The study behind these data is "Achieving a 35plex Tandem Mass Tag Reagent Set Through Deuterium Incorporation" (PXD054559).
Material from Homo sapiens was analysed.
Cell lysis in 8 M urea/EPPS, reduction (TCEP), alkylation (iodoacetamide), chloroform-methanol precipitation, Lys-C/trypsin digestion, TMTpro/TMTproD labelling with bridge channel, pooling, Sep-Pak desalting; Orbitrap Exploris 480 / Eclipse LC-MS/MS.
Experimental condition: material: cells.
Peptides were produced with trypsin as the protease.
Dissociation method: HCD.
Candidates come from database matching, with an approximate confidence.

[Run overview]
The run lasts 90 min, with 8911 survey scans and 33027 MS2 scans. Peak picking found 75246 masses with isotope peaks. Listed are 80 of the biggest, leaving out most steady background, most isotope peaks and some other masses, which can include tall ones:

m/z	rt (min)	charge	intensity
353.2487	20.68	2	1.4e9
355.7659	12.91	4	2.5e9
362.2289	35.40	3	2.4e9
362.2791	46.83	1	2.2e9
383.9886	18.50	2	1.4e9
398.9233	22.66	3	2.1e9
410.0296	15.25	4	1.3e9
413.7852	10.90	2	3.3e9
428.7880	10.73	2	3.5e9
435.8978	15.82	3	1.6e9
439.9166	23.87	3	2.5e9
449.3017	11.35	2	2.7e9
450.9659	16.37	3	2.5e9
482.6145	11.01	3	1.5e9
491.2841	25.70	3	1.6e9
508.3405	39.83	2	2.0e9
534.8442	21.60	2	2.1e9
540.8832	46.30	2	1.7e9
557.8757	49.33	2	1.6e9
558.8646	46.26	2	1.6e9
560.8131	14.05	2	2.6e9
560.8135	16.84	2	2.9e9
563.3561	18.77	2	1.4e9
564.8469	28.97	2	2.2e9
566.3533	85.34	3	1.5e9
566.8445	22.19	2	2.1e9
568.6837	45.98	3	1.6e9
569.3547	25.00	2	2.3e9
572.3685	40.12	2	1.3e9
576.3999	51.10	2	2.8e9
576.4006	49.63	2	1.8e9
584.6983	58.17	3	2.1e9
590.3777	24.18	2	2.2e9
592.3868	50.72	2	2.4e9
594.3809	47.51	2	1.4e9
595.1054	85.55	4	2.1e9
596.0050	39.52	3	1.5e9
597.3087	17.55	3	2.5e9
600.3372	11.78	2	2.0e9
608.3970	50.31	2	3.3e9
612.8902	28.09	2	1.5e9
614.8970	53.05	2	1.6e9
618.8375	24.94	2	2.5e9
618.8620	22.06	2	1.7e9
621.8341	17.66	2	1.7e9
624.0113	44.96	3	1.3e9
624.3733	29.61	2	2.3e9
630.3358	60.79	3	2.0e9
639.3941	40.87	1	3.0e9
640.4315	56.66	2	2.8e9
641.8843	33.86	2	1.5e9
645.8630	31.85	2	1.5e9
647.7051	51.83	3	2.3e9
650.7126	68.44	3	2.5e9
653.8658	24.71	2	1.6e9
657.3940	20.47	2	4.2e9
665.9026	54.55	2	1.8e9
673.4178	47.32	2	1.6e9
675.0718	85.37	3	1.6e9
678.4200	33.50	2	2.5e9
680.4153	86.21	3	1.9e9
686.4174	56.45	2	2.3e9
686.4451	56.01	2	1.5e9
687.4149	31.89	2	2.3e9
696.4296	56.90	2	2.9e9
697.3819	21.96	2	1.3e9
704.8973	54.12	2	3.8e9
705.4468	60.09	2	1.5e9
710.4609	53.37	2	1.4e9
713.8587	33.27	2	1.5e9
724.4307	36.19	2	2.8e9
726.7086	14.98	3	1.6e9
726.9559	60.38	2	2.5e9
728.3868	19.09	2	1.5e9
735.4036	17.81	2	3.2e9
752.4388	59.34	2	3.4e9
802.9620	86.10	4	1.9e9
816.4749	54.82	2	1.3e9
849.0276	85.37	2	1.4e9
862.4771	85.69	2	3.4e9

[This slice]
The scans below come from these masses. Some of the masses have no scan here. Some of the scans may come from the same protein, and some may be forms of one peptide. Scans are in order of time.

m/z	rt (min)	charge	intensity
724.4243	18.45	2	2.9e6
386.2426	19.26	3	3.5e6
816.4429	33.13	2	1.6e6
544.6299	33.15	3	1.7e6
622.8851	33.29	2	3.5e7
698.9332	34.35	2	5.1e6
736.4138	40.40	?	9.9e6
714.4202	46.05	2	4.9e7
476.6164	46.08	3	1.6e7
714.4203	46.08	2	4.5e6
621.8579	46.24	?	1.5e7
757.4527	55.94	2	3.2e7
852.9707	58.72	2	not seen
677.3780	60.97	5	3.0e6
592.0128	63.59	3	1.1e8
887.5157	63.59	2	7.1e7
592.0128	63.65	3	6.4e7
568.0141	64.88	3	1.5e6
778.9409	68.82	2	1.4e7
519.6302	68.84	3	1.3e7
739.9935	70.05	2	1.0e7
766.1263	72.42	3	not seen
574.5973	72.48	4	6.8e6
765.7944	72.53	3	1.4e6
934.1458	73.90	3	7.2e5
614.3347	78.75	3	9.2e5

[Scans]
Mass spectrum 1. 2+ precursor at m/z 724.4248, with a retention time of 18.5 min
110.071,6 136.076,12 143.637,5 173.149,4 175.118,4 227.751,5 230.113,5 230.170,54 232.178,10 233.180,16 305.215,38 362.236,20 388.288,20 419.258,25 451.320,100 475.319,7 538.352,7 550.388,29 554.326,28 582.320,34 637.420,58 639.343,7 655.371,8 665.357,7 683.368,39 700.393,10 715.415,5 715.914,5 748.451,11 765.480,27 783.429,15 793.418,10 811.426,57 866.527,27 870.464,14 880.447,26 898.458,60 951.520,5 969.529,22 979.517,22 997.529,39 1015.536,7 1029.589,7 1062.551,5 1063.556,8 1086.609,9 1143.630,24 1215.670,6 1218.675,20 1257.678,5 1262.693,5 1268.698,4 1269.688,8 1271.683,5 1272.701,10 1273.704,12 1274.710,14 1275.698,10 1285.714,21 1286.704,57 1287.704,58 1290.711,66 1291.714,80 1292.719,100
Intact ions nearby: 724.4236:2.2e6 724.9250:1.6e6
Matched peaks: {"136.076": "Y immonium", "230.113": "TQ internal", "305.215": "tag ion", "362.236": "b(1)", "419.258": "b(2)", "451.320": "y(1)", "550.388": "y(2)", "554.326": "a(3)", "582.320": "b(3)", "637.420": "y(3)", "655.371": "a(4)", "665.357": "b(4)-H2O", "683.368": "b(4)", "715.415": "precursor-H2O++", "715.914": "precursor-NH3++", "748.451": "y(4)-NH3", "765.480": "y(4)", "783.429": "a(5)", "793.418": "b(5)-H2O", "811.426": "b(5)", "866.527": "y(5)", "870.464": "a(6)", "880.447": "b(6)-H2O", "898.458": "b(6)", "969.529": "a(7)", "979.517": "b(7)-H2O", "997.529": "b(7)", "1029.589": "y(6)", "1086.609": "y(7)"}
Sequence: (tmtpro)-GGYTQSVK(tmtpro) (almost certain, 99%)
Source protein: Kinase D-interacting substrate of 220 kDa (KIDINS220, Q9ULH0)

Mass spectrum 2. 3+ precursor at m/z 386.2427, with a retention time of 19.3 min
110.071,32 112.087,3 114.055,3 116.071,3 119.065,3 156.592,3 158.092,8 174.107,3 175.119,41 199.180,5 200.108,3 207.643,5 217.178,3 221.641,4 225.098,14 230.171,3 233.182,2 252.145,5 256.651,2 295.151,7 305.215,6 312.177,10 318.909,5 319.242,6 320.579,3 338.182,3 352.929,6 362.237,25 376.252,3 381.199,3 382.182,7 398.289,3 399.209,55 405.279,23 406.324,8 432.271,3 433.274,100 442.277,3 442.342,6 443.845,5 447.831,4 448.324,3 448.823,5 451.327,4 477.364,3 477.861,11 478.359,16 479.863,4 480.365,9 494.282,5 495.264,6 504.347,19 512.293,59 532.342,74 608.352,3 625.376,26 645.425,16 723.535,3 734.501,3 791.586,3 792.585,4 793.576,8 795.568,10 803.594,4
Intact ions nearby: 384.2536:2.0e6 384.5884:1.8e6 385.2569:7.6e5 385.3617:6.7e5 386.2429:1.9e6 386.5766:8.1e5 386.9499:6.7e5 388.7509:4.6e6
Matched peaks: {"110.071": "H immonium", "112.087": "R-NH3 immonium", "156.592": "y(2)++", "158.092": "y(1)-NH3", "175.119": "y(1)", "200.108": "y(3)++", "225.098": "SH internal", "256.651": "y(4)++", "295.151": "y(2)-NH3", "305.215": "tag ion", "312.177": "y(2)", "338.182": "LSH internal", "362.237": "b(1)", "381.199": "y(3)-H2O", "382.182": "y(3)-NH3", "399.209": "y(3)", "405.279": "a(2)", "433.274": "b(2)", "494.282": "y(4)-H2O", "495.264": "y(4)-NH3", "504.347": "a(3)", "512.293": "y(4)", "532.342": "b(3)", "608.352": "y(5)-NH3", "625.376": "y(5)", "645.425": "b(4)"}
Sequence: (tmtpro)-GAVLLSHR (almost certain, 99%)
Source protein: Zinc finger protein 324A (ZNF324, O75467) (or a close relative)

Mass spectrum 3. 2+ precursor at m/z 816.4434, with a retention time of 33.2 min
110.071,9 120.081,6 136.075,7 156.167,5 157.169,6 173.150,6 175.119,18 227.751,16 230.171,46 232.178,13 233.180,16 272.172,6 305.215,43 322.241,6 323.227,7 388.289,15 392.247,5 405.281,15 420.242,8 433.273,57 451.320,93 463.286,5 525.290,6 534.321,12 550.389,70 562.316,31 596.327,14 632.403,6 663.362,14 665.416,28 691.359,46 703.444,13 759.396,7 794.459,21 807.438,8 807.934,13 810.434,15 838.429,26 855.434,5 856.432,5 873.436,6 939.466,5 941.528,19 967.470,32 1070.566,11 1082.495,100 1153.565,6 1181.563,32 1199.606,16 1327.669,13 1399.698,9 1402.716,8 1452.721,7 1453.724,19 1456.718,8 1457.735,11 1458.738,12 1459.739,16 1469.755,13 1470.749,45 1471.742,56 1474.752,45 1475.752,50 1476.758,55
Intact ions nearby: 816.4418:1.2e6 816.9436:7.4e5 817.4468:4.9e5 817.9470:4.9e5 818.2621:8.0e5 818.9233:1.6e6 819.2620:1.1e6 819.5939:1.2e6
Matched peaks: {"120.081": "F immonium", "305.215": "tag ion", "405.281": "a(1)", "433.273": "b(1)", "451.320": "y(1)", "534.321": "a(2)", "550.389": "y(2)", "562.316": "b(2)", "663.362": "a(3)", "665.416": "y(3)", "691.359": "b(3)", "794.459": "y(4)", "807.438": "precursor-H2O++", "807.934": "precursor-NH3++", "810.434": "a(4)", "838.429": "b(4)", "941.528": "y(5)", "967.470": "b(5)", "1070.566": "y(6)", "1082.495": "b(6)", "1153.565": "a(7)", "1181.563": "b(7)", "1199.606": "y(7)"}
Sequence: (tmtpro)-QEEFEDVK(tmtpro) (almost certain, 99%)
Source protein: Mitogen-activated protein kinase kinase kinase 21 (MAP3K21, Q5TCX8)

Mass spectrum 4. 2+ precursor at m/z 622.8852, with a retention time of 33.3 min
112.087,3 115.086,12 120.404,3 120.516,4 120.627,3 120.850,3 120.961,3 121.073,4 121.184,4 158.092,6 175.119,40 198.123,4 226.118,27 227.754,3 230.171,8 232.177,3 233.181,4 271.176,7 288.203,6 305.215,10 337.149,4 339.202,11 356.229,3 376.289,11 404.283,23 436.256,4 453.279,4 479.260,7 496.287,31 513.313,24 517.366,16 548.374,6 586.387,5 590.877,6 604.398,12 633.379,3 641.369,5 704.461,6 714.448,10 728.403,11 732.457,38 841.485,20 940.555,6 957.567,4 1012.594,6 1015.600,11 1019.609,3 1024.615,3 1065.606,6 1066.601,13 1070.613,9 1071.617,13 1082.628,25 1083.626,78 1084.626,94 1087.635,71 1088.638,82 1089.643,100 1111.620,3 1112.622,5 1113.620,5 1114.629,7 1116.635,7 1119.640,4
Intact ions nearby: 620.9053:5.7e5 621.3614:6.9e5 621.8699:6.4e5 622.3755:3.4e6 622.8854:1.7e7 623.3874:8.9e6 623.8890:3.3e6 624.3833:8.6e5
Matched peaks: {"112.087": "R-NH3 immonium", "158.092": "y(1)-NH3", "175.119": "y(1)", "271.176": "y(2)-NH3", "288.203": "y(2)", "305.215": "tag ion", "339.202": "PQL internal", "376.289": "a(1)", "404.283": "b(1)", "496.287": "y(4)-NH3", "513.313": "y(4)", "517.366": "b(2)", "586.387": "b(3)-H2O", "604.398": "b(3)", "641.369": "y(5)", "704.461": "a(4)", "714.448": "b(4)-H2O", "728.403": "y(6)", "732.457": "b(4)", "841.485": "y(7)", "957.567": "b(6)"}
Sequence: (tmtpro)-VLSQPQLR (almost certain, 99%)
Source protein: Vacuolar protein sorting-associated protein 52 homolog (VPS52, Q8N1B4)

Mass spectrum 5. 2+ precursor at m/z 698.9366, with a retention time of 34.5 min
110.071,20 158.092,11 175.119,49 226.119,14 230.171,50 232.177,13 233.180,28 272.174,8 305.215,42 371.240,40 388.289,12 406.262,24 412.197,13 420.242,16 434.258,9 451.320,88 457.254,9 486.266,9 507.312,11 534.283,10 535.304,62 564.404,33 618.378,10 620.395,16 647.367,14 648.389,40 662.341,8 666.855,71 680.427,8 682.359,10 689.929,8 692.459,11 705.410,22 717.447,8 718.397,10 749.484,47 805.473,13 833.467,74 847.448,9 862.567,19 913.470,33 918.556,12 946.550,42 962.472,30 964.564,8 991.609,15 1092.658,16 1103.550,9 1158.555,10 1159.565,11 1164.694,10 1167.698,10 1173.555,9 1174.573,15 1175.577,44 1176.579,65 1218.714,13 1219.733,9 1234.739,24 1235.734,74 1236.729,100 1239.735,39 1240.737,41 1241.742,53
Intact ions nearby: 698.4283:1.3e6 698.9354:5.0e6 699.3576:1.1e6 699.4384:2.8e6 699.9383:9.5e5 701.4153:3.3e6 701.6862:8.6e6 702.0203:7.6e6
Matched peaks: {"305.215": "tag ion", "406.262": "b(1)", "451.320": "y(1)", "507.312": "a(2)", "535.304": "b(2)", "564.404": "y(2)", "620.395": "a(3)", "648.389": "b(3)", "689.929": "precursor-H2O++", "692.459": "y(3)", "705.410": "b(4)", "749.484": "y(4)", "805.473": "a(5)", "833.467": "b(5)", "862.567": "y(5)", "918.556": "a(6)", "946.550": "b(6)", "991.609": "y(6)"}
Sequence: (tmtpro)-TEIGQIK(tmtpro) (almost certain, 99%)
Source protein: Tripartite motif-containing protein 59 (TRIM59, Q8IWR1) (or a close relative)

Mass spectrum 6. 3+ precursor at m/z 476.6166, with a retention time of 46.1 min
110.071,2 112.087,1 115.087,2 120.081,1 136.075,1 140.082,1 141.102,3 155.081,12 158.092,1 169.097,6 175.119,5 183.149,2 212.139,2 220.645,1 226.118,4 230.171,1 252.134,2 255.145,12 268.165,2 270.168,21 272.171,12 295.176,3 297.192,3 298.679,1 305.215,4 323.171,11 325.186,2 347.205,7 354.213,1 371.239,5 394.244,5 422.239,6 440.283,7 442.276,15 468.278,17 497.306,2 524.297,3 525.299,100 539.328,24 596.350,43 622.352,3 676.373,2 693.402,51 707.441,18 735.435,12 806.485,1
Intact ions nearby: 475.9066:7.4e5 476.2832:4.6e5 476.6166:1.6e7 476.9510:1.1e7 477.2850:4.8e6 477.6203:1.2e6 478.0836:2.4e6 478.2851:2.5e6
Matched peaks: {"112.087": "R-NH3 immonium", "136.075": "Y immonium", "141.102": "PA-CO internal", "155.081": "GP internal", "158.092": "y(1)-NH3", "169.097": "PA internal", "175.119": "y(1)", "226.118": "GPA internal", "252.134": "PGP internal", "255.145": "y(2)-NH3", "268.165": "GPL internal", "270.168": "y(5)++", "272.171": "y(2)", "298.679": "y(6)++", "305.215": "tag ion", "323.171": "PGPA internal", "325.186": "GPAV internal", "347.205": "y(7)++", "354.213": "y(3)-NH3", "371.239": "y(3)", "422.239": "PGPAV internal", "440.283": "a(1)", "442.276": "y(4)", "468.278": "b(1)", "497.306": "a(2)", "525.299": "b(2)", "539.328": "y(5)", "596.350": "y(6)", "622.352": "b(3)", "676.373": "y(7)-NH3", "693.402": "y(7)", "707.441": "a(4)", "735.435": "b(4)", "806.485": "y(8)"}
Sequence: (tmtpro)-YGPLPGPAVPR (almost certain, 99%)
Source protein: Protein transport protein Sec16A (SEC16A, O15027)

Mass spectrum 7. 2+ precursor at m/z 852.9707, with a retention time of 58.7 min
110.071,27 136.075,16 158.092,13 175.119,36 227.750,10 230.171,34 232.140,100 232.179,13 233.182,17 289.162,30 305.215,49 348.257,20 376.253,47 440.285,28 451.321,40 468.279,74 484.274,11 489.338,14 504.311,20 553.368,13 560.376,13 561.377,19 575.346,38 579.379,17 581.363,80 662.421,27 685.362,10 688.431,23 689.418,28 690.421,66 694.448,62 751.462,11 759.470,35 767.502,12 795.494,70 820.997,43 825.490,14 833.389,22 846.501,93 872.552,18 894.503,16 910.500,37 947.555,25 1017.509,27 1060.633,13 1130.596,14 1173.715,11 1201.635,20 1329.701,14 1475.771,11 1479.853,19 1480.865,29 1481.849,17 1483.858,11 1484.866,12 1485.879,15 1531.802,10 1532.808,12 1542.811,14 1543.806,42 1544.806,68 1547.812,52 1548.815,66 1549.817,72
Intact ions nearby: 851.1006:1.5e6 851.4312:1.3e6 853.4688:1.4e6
Matched peaks: {"158.092": "y(1)-NH3", "175.119": "y(1)", "232.140": "y(2)", "305.215": "tag ion", "348.257": "a(1)", "376.253": "b(1)", "504.311": "b(2)", "575.346": "b(3)", "688.431": "b(4)", "759.470": "b(5)", "833.389": "y(8)", "872.552": "b(6)", "1017.509": "y(10)", "1130.596": "y(11)", "1201.635": "y(12)", "1329.701": "y(13)"}
Sequence: (tmtpro)-AQAIAIGQAMVDGR (almost certain, 99%)
Source protein: 1-phosphatidylinositol 3-phosphate 5-kinase (PIKFYVE, Q9Y2I7)

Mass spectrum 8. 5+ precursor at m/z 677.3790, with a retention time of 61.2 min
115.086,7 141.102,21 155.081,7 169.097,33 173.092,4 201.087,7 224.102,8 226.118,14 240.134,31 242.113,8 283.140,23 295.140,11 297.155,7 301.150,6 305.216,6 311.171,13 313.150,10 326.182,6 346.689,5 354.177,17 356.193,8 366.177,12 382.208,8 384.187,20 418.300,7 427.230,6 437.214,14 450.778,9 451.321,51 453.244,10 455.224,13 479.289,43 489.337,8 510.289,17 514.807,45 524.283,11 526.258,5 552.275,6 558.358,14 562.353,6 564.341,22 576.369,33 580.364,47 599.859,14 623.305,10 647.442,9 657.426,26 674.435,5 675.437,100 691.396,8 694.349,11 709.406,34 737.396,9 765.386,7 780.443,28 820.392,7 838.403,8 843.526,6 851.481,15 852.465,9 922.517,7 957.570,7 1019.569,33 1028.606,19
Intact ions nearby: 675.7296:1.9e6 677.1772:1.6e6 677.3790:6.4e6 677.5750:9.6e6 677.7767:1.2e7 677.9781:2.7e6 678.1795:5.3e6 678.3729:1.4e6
Matched peaks: {"141.102": "PA-CO internal", "155.081": "PG internal", "169.097": "PA internal", "173.092": "AE-CO internal", "201.087": "AE internal", "224.102": "PGS-H2O internal", "226.118": "PAG internal", "240.134": "AAP internal", "242.113": "PGS internal", "283.140": "PAGG internal", "297.155": "AAPG internal", "305.216": "tag ion", "311.171": "AAPA internal", "313.150": "APGS internal", "354.177": "PAGGA internal", "382.208": "y(4)-NH3++", "384.187": "PGSAA internal", "418.300": "b(1)", "451.321": "y(1)", "453.244": "y(6)-NH3++", "455.224": "PAAGSA internal", "489.337": "b(2)", "510.289": "y(7)++", "558.358": "b(3)-H2O", "562.353": "y(2)-H2O", "576.369": "b(3)", "580.364": "y(2)", "647.442": "a(4)", "657.426": "b(4)-H2O", "675.437": "b(4)", "691.396": "y(3)-H2O", "709.406": "y(3)", "737.396": "y(13)++", "780.443": "y(4)", "843.526": "b(6)", "851.481": "y(5)", "922.517": "y(6)", "957.570": "b(8)", "1019.569": "y(7)", "1028.606": "b(9)"}
Sequence: (tmtpro)-LASVPAGGAVAVSAAPGSAAPAAGSAPAAAEEK(tmtpro) (highly likely, 90%)
Source protein: Large ribosomal subunit protein P2 (RPLP2, P05387)

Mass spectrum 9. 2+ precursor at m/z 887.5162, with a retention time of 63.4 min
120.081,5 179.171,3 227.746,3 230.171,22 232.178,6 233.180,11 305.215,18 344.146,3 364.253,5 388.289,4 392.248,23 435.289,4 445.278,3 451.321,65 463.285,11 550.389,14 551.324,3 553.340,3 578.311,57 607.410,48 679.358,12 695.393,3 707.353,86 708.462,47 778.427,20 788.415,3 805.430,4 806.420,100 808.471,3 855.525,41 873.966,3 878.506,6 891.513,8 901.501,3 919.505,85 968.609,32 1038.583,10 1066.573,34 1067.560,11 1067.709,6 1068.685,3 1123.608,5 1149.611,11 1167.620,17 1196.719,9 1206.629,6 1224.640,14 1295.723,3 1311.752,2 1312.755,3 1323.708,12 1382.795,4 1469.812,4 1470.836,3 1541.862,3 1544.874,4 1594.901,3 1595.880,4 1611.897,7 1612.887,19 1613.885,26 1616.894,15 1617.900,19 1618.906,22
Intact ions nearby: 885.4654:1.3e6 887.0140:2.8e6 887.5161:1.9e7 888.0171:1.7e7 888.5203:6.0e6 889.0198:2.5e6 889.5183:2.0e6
Matched peaks: {"120.081": "F immonium", "305.215": "tag ion", "344.146": "DEV internal", "364.253": "a(1)", "392.248": "b(1)", "435.289": "a(2)", "445.278": "b(2)-H2O", "451.321": "y(1)", "463.285": "b(2)", "550.389": "y(2)", "578.311": "b(3)", "607.410": "y(3)", "679.358": "a(4)", "707.353": "b(4)", "708.462": "y(4)", "778.427": "a(5)", "788.415": "b(5)-H2O", "806.420": "b(5)", "855.525": "y(5)", "878.506": "precursor-H2O++", "891.513": "a(6)", "901.501": "b(6)-H2O", "919.505": "b(6)", "968.609": "y(6)", "1038.583": "a(7)", "1066.573": "b(7)", "1149.611": "b(8)-H2O", "1167.620": "b(8)", "1196.719": "y(8)", "1206.629": "b(9)-H2O", "1224.640": "b(9)", "1295.723": "a(10)", "1311.752": "y(9)", "1312.755": "y(9) isotope", "1323.708": "b(10)", "1382.795": "y(10)"}
Sequence: (tmtpro)-SADEVLFTGVK(tmtpro) (almost certain, 99%)
Source protein: Sorting nexin-5 (SNX5, Q9Y5X3)

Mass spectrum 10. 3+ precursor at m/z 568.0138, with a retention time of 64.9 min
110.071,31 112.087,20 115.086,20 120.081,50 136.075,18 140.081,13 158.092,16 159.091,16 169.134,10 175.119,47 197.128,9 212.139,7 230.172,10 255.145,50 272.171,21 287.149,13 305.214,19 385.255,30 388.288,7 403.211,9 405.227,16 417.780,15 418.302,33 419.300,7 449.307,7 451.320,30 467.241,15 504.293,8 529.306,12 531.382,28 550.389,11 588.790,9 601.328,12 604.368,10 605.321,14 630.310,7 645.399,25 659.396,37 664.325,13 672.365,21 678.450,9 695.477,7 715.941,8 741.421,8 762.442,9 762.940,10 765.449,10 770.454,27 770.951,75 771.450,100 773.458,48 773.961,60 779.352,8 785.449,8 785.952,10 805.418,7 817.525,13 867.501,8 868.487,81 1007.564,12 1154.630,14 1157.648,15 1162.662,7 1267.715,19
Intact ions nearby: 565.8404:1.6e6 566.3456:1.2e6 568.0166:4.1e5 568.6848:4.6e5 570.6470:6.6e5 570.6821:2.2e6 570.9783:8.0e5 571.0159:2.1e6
Matched peaks: none
Sequence: not identified

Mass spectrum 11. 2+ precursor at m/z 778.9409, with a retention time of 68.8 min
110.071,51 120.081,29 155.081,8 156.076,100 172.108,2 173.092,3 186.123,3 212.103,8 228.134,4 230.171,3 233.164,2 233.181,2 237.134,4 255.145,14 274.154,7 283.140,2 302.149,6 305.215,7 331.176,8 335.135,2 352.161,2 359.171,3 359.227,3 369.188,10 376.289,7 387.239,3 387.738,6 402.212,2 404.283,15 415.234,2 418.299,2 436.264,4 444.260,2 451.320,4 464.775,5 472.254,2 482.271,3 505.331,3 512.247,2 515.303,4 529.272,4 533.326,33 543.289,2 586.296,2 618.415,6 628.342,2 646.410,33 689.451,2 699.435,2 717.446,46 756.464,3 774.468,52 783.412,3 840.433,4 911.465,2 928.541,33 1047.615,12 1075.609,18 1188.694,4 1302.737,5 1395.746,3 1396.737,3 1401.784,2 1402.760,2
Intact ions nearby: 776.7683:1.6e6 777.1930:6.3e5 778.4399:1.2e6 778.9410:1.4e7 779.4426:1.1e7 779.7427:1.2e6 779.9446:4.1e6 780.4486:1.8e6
Matched peaks: {"110.071": "H immonium", "120.081": "F immonium", "155.081": "GP internal", "156.076": "y(1)", "212.103": "GPG internal", "228.134": "IN internal", "237.134": "y(2)-H2O", "255.145": "y(2)", "283.140": "AGPG internal", "302.149": "PGF internal", "305.215": "tag ion", "352.161": "y(3)-NH3", "359.171": "GPGF internal", "369.188": "y(3)", "376.289": "a(1)", "404.283": "b(1)", "415.234": "PGFI internal", "482.271": "y(4)", "505.331": "a(2)", "529.272": "PGFIN internal", "533.326": "b(2)", "618.415": "a(3)", "628.342": "PGFINV internal", "646.410": "b(3)", "689.451": "a(4)", "699.435": "b(4)-H2O", "717.446": "b(4)", "774.468": "b(5)", "783.412": "y(7)", "840.433": "y(8)", "911.465": "y(9)", "928.541": "b(7)", "1047.615": "a(8)", "1075.609": "b(8)", "1188.694": "b(9)", "1302.737": "b(10)"}
Sequence: (tmtpro)-VEIAGPGFINVH (almost certain, 99%)
Source protein: Arginine--tRNA ligase, cytoplasmic (RARS1, P54136)

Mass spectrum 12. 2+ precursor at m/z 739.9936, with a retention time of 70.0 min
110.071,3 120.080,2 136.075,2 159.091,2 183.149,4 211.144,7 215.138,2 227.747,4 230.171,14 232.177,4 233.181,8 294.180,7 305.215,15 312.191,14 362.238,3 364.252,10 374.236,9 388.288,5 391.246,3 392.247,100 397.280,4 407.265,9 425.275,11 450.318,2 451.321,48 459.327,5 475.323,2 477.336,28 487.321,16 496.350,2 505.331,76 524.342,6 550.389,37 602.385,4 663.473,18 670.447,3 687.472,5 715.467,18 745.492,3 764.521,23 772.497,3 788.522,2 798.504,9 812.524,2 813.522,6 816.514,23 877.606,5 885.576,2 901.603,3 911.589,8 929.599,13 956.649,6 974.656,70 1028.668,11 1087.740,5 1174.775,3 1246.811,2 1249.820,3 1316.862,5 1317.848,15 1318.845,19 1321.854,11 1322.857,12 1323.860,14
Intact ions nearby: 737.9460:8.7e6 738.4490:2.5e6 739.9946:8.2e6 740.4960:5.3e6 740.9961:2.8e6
Matched peaks: {"183.149": "IP-CO internal", "211.144": "IP internal", "215.138": "LT internal", "294.180": "PLT-H2O internal", "305.215": "tag ion", "312.191": "PLT internal", "364.252": "a(1)", "392.247": "b(1)", "425.275": "IPLT internal", "451.321": "y(1)", "477.336": "a(2)", "487.321": "b(2)-H2O", "505.331": "b(2)", "524.342": "PLTIV internal", "550.389": "y(2)", "602.385": "b(3)", "663.473": "y(3)", "687.472": "a(4)", "715.467": "b(4)", "764.521": "y(4)", "788.522": "a(5)", "798.504": "b(5)-H2O", "816.514": "b(5)", "877.606": "y(5)", "901.603": "a(6)", "911.589": "b(6)-H2O", "929.599": "b(6)", "956.649": "y(6)-H2O", "974.656": "y(6)", "1028.668": "b(7)", "1087.740": "y(7)"}
Sequence: (tmtpro)-SIPLTIVK(tmtpro) (almost certain, 99%)
Source protein: Arginine--tRNA ligase, cytoplasmic (RARS1, P54136)

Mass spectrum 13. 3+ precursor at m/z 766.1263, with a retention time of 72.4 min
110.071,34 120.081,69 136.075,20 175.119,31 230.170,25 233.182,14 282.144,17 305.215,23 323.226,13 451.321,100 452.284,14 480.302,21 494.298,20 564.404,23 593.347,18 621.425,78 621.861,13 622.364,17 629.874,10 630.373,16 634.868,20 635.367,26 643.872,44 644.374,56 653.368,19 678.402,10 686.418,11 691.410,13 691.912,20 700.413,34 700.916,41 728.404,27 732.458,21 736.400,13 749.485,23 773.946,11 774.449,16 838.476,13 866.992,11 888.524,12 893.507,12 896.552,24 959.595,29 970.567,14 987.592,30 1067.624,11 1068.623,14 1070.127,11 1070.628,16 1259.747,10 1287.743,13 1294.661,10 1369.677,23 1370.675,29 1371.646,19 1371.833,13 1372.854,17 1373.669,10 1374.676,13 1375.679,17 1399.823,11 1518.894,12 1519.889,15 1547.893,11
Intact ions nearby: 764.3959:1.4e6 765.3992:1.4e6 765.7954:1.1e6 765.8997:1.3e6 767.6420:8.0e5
Matched peaks: {"120.081": "F immonium", "305.215": "tag ion", "451.321": "y(1)", "494.298": "b(7)++", "564.404": "y(2)", "593.347": "b(9)++", "621.425": "y(3)", "634.868": "b(10)-H2O++", "635.367": "b(10)-H2O++ isotope", "643.872": "b(10)++", "644.374": "b(10)++ isotope", "691.410": "b(11)-H2O++", "691.912": "b(11)-H2O++ isotope", "700.413": "b(11)++", "700.916": "b(11)++ isotope", "732.458": "y(4)-NH3", "749.485": "y(4)", "773.946": "b(12)++", "774.449": "b(12)++ isotope", "888.524": "b(6)", "896.552": "y(5)", "959.595": "a(7)", "970.567": "b(7)-NH3", "987.592": "b(7)", "1067.624": "b(8)-NH3", "1068.623": "b(8)-NH3 isotope", "1371.833": "a(11)", "1399.823": "b(11)"}
Sequence: (tmtpro)-SRPGSVVPTTLFQGIK(tmtpro) at M+1 (almost certain, 99%)
Source protein: Ubiquitin carboxyl-terminal hydrolase 33 (USP33, Q8TEY7)

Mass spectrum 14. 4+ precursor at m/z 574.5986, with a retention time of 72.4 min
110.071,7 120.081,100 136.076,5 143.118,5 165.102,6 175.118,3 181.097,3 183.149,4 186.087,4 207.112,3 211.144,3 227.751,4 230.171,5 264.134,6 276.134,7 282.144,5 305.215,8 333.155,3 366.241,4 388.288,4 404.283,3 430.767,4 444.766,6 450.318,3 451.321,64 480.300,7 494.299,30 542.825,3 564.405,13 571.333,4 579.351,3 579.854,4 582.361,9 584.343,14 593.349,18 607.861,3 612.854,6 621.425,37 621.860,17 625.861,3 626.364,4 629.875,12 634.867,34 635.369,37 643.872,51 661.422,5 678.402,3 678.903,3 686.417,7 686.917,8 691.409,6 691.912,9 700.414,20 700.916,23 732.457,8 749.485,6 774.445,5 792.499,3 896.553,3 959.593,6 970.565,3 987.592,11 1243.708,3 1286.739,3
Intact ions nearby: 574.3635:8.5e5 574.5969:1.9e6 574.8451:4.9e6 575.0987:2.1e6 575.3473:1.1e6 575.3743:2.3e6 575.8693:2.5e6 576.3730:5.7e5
Matched peaks: {"120.081": "F immonium", "186.087": "QG internal", "276.134": "FQ internal", "305.215": "tag ion", "333.155": "FQG internal", "444.766": "b(6)++", "451.321": "y(1)", "494.299": "b(7)++", "542.825": "b(8)++", "564.405": "y(2)", "584.343": "b(9)-H2O++", "593.349": "b(9)++", "621.425": "y(3)", "634.867": "b(10)-H2O++", "635.369": "b(10)-H2O++ isotope", "643.872": "b(10)++", "691.409": "b(11)-H2O++", "691.912": "b(11)-H2O++ isotope", "700.414": "b(11)++", "700.916": "b(11)++ isotope", "732.457": "y(4)-NH3", "749.485": "y(4)", "896.553": "y(5)", "959.593": "a(7)", "970.565": "b(7)-NH3", "987.592": "b(7)", "1286.739": "b(10)"}
Sequence: (tmtpro)-SRPGSVVPTTLFQGIK(tmtpro) (almost certain, 99%)
Source protein: Ubiquitin carboxyl-terminal hydrolase 33 (USP33, Q8TEY7)

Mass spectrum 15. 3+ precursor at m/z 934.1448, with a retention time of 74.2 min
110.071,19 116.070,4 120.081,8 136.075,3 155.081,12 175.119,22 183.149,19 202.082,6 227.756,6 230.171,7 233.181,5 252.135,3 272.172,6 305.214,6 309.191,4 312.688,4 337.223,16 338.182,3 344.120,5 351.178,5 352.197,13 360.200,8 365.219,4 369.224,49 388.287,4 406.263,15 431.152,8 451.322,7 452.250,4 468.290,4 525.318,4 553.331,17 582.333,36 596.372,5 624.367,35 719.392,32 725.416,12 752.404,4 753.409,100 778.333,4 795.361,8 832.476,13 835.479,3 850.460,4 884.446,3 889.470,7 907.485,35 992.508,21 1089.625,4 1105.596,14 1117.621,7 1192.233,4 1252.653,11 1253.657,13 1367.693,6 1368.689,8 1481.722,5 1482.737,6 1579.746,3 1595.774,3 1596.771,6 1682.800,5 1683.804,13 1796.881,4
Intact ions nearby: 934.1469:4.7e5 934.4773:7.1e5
Matched peaks: {"110.071": "H immonium", "120.081": "F immonium", "155.081": "PG internal", "175.119": "y(1)", "202.082": "SN internal", "252.135": "PGP internal", "272.172": "y(2)", "305.214": "tag ion", "344.120": "NND internal", "351.178": "HGGV internal", "352.197": "y(3)-NH3", "360.200": "y(7)++", "365.219": "PGPI internal", "369.224": "y(3)", "406.263": "b(1)", "431.152": "SNND internal", "452.250": "PGPIS internal", "468.290": "y(4)", "525.318": "y(5)", "553.331": "b(2)", "582.333": "y(6)", "596.372": "a(3)", "624.367": "b(3)", "719.392": "y(7)", "725.416": "a(4)", "753.409": "b(4)", "832.476": "y(8)", "850.460": "b(5)", "889.470": "b(6)-H2O", "907.485": "b(6)", "992.508": "y(9)", "1089.625": "a(8)", "1105.596": "y(10)", "1117.621": "b(8)", "1252.653": "y(11)", "1253.657": "y(11) isotope", "1367.693": "y(12)", "1368.689": "y(12) isotope", "1481.722": "y(13)", "1482.737": "y(13) isotope", "1595.774": "y(14)", "1596.771": "y(14) isotope", "1682.800": "y(15)", "1683.804": "y(15) isotope"}
Sequence: (tmtpro)-TFAEPGPISNNDFLC(cam)IHGGVPPR at M+1 (more likely than not, 80%); else (tmtpro)-TFAEPGPISN(deam)NDFLC(cam)IHGGVPPR (less likely, 5%)
Source protein: Ubiquitin carboxyl-terminal hydrolase 33 (USP33, Q8TEY7)

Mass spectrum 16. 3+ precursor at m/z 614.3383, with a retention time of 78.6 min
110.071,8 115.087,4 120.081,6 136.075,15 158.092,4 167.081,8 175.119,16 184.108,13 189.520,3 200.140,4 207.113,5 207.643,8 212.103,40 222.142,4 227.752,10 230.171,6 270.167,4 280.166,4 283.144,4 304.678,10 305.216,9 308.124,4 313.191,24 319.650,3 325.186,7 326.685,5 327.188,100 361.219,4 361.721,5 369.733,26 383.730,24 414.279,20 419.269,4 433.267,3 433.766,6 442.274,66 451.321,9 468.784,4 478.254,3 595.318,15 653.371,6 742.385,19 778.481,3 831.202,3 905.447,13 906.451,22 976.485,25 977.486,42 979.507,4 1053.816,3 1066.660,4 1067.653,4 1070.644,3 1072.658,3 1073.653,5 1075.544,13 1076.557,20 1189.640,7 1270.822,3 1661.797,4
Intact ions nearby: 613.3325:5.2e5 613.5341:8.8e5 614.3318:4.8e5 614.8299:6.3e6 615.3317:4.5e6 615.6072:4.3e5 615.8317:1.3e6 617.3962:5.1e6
Matched peaks: {"110.071": "H immonium", "120.081": "F immonium", "136.075": "Y immonium", "158.092": "y(1)-NH3", "175.119": "y(1)", "184.108": "PN-CO internal", "212.103": "PN internal", "270.167": "b(2)++", "305.216": "tag ion", "308.124": "GSY internal", "325.186": "PNI internal", "327.188": "b(3)++", "383.730": "b(4)++", "414.279": "a(1)", "433.267": "b(5)++", "442.274": "b(1)", "468.784": "b(6)++", "595.318": "y(5)", "653.371": "b(3)", "742.385": "y(6)", "905.447": "y(7)", "976.485": "y(8)", "1075.544": "y(9)"}
Sequence: (tmtpro)-HPNIVAYFGSYLR (almost certain, 99%)
Source protein: Mitogen-activated protein kinase kinase kinase kinase 3 (MAP4K3, Q8IVH8)

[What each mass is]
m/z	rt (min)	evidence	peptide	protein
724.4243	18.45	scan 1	(tmtpro)-GGYTQSVK(tmtpro)	KIDINS220
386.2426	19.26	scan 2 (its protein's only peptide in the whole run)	(tmtpro)-GAVLLSHR	ZNF324 (or a close relative) (rests on one peptide)
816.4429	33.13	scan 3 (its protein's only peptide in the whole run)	(tmtpro)-QEEFEDVK(tmtpro)	MAP3K21 (rests on one peptide)
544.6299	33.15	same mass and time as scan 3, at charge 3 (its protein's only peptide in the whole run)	(tmtpro)-QEEFEDVK(tmtpro)	MAP3K21 (rests on one peptide)
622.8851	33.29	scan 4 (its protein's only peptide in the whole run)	(tmtpro)-VLSQPQLR	VPS52 (rests on one peptide)
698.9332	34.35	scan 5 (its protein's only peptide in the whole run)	(tmtpro)-TEIGQIK(tmtpro)	TRIM59 (or a close relative) (rests on one peptide)
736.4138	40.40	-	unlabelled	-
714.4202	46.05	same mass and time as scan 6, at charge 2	(tmtpro)-YGPLPGPAVPR	SEC16A
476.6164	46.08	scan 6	(tmtpro)-YGPLPGPAVPR	SEC16A
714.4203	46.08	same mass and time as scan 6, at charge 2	(tmtpro)-YGPLPGPAVPR	SEC16A
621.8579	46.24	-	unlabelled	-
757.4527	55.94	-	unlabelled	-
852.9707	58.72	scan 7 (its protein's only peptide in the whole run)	(tmtpro)-AQAIAIGQAMVDGR	PIKFYVE (rests on one peptide)
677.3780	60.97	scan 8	(tmtpro)-LASVPAGGAVAVSAAPGSAAPAAGSAPAAAEEK(tmtpro)	RPLP2
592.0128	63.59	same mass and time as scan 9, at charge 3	(tmtpro)-SADEVLFTGVK(tmtpro)	SNX5
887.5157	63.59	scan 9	(tmtpro)-SADEVLFTGVK(tmtpro)	SNX5
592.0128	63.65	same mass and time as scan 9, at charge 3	(tmtpro)-SADEVLFTGVK(tmtpro)	SNX5
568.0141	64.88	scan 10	unlabelled	-
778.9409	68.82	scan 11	(tmtpro)-VEIAGPGFINVH	RARS1
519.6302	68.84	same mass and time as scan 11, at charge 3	(tmtpro)-VEIAGPGFINVH	RARS1
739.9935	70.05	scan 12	(tmtpro)-SIPLTIVK(tmtpro)	RARS1
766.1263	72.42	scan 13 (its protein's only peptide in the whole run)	(tmtpro)-SRPGSVVPTTLFQGIK(tmtpro) at M+1	USP33 (rests on one peptide)
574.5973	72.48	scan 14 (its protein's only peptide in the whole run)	(tmtpro)-SRPGSVVPTTLFQGIK(tmtpro)	USP33 (rests on one peptide)
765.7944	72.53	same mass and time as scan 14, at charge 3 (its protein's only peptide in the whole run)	(tmtpro)-SRPGSVVPTTLFQGIK(tmtpro)	USP33 (rests on one peptide)
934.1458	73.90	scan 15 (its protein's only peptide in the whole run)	(tmtpro)-TFAEPGPISNNDFLC(cam)IHGGVPPR at M+1 (modification uncertain)	USP33 (rests on one peptide)
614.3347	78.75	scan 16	(tmtpro)-HPNIVAYFGSYLR	MAP4K3

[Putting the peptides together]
- Scans 11 and 12: 2 peptides of Arginine--tRNA ligase, cytoplasmic (RARS1, P54136). These scans cover residues 154-165 and 370-377 of its 660 residues.
- Scans 13, 14 and 15: 2 peptides of Ubiquitin carboxyl-terminal hydrolase 33 (USP33, Q8TEY7). These scans cover residues 243-258 and 752-774 of its 942 residues.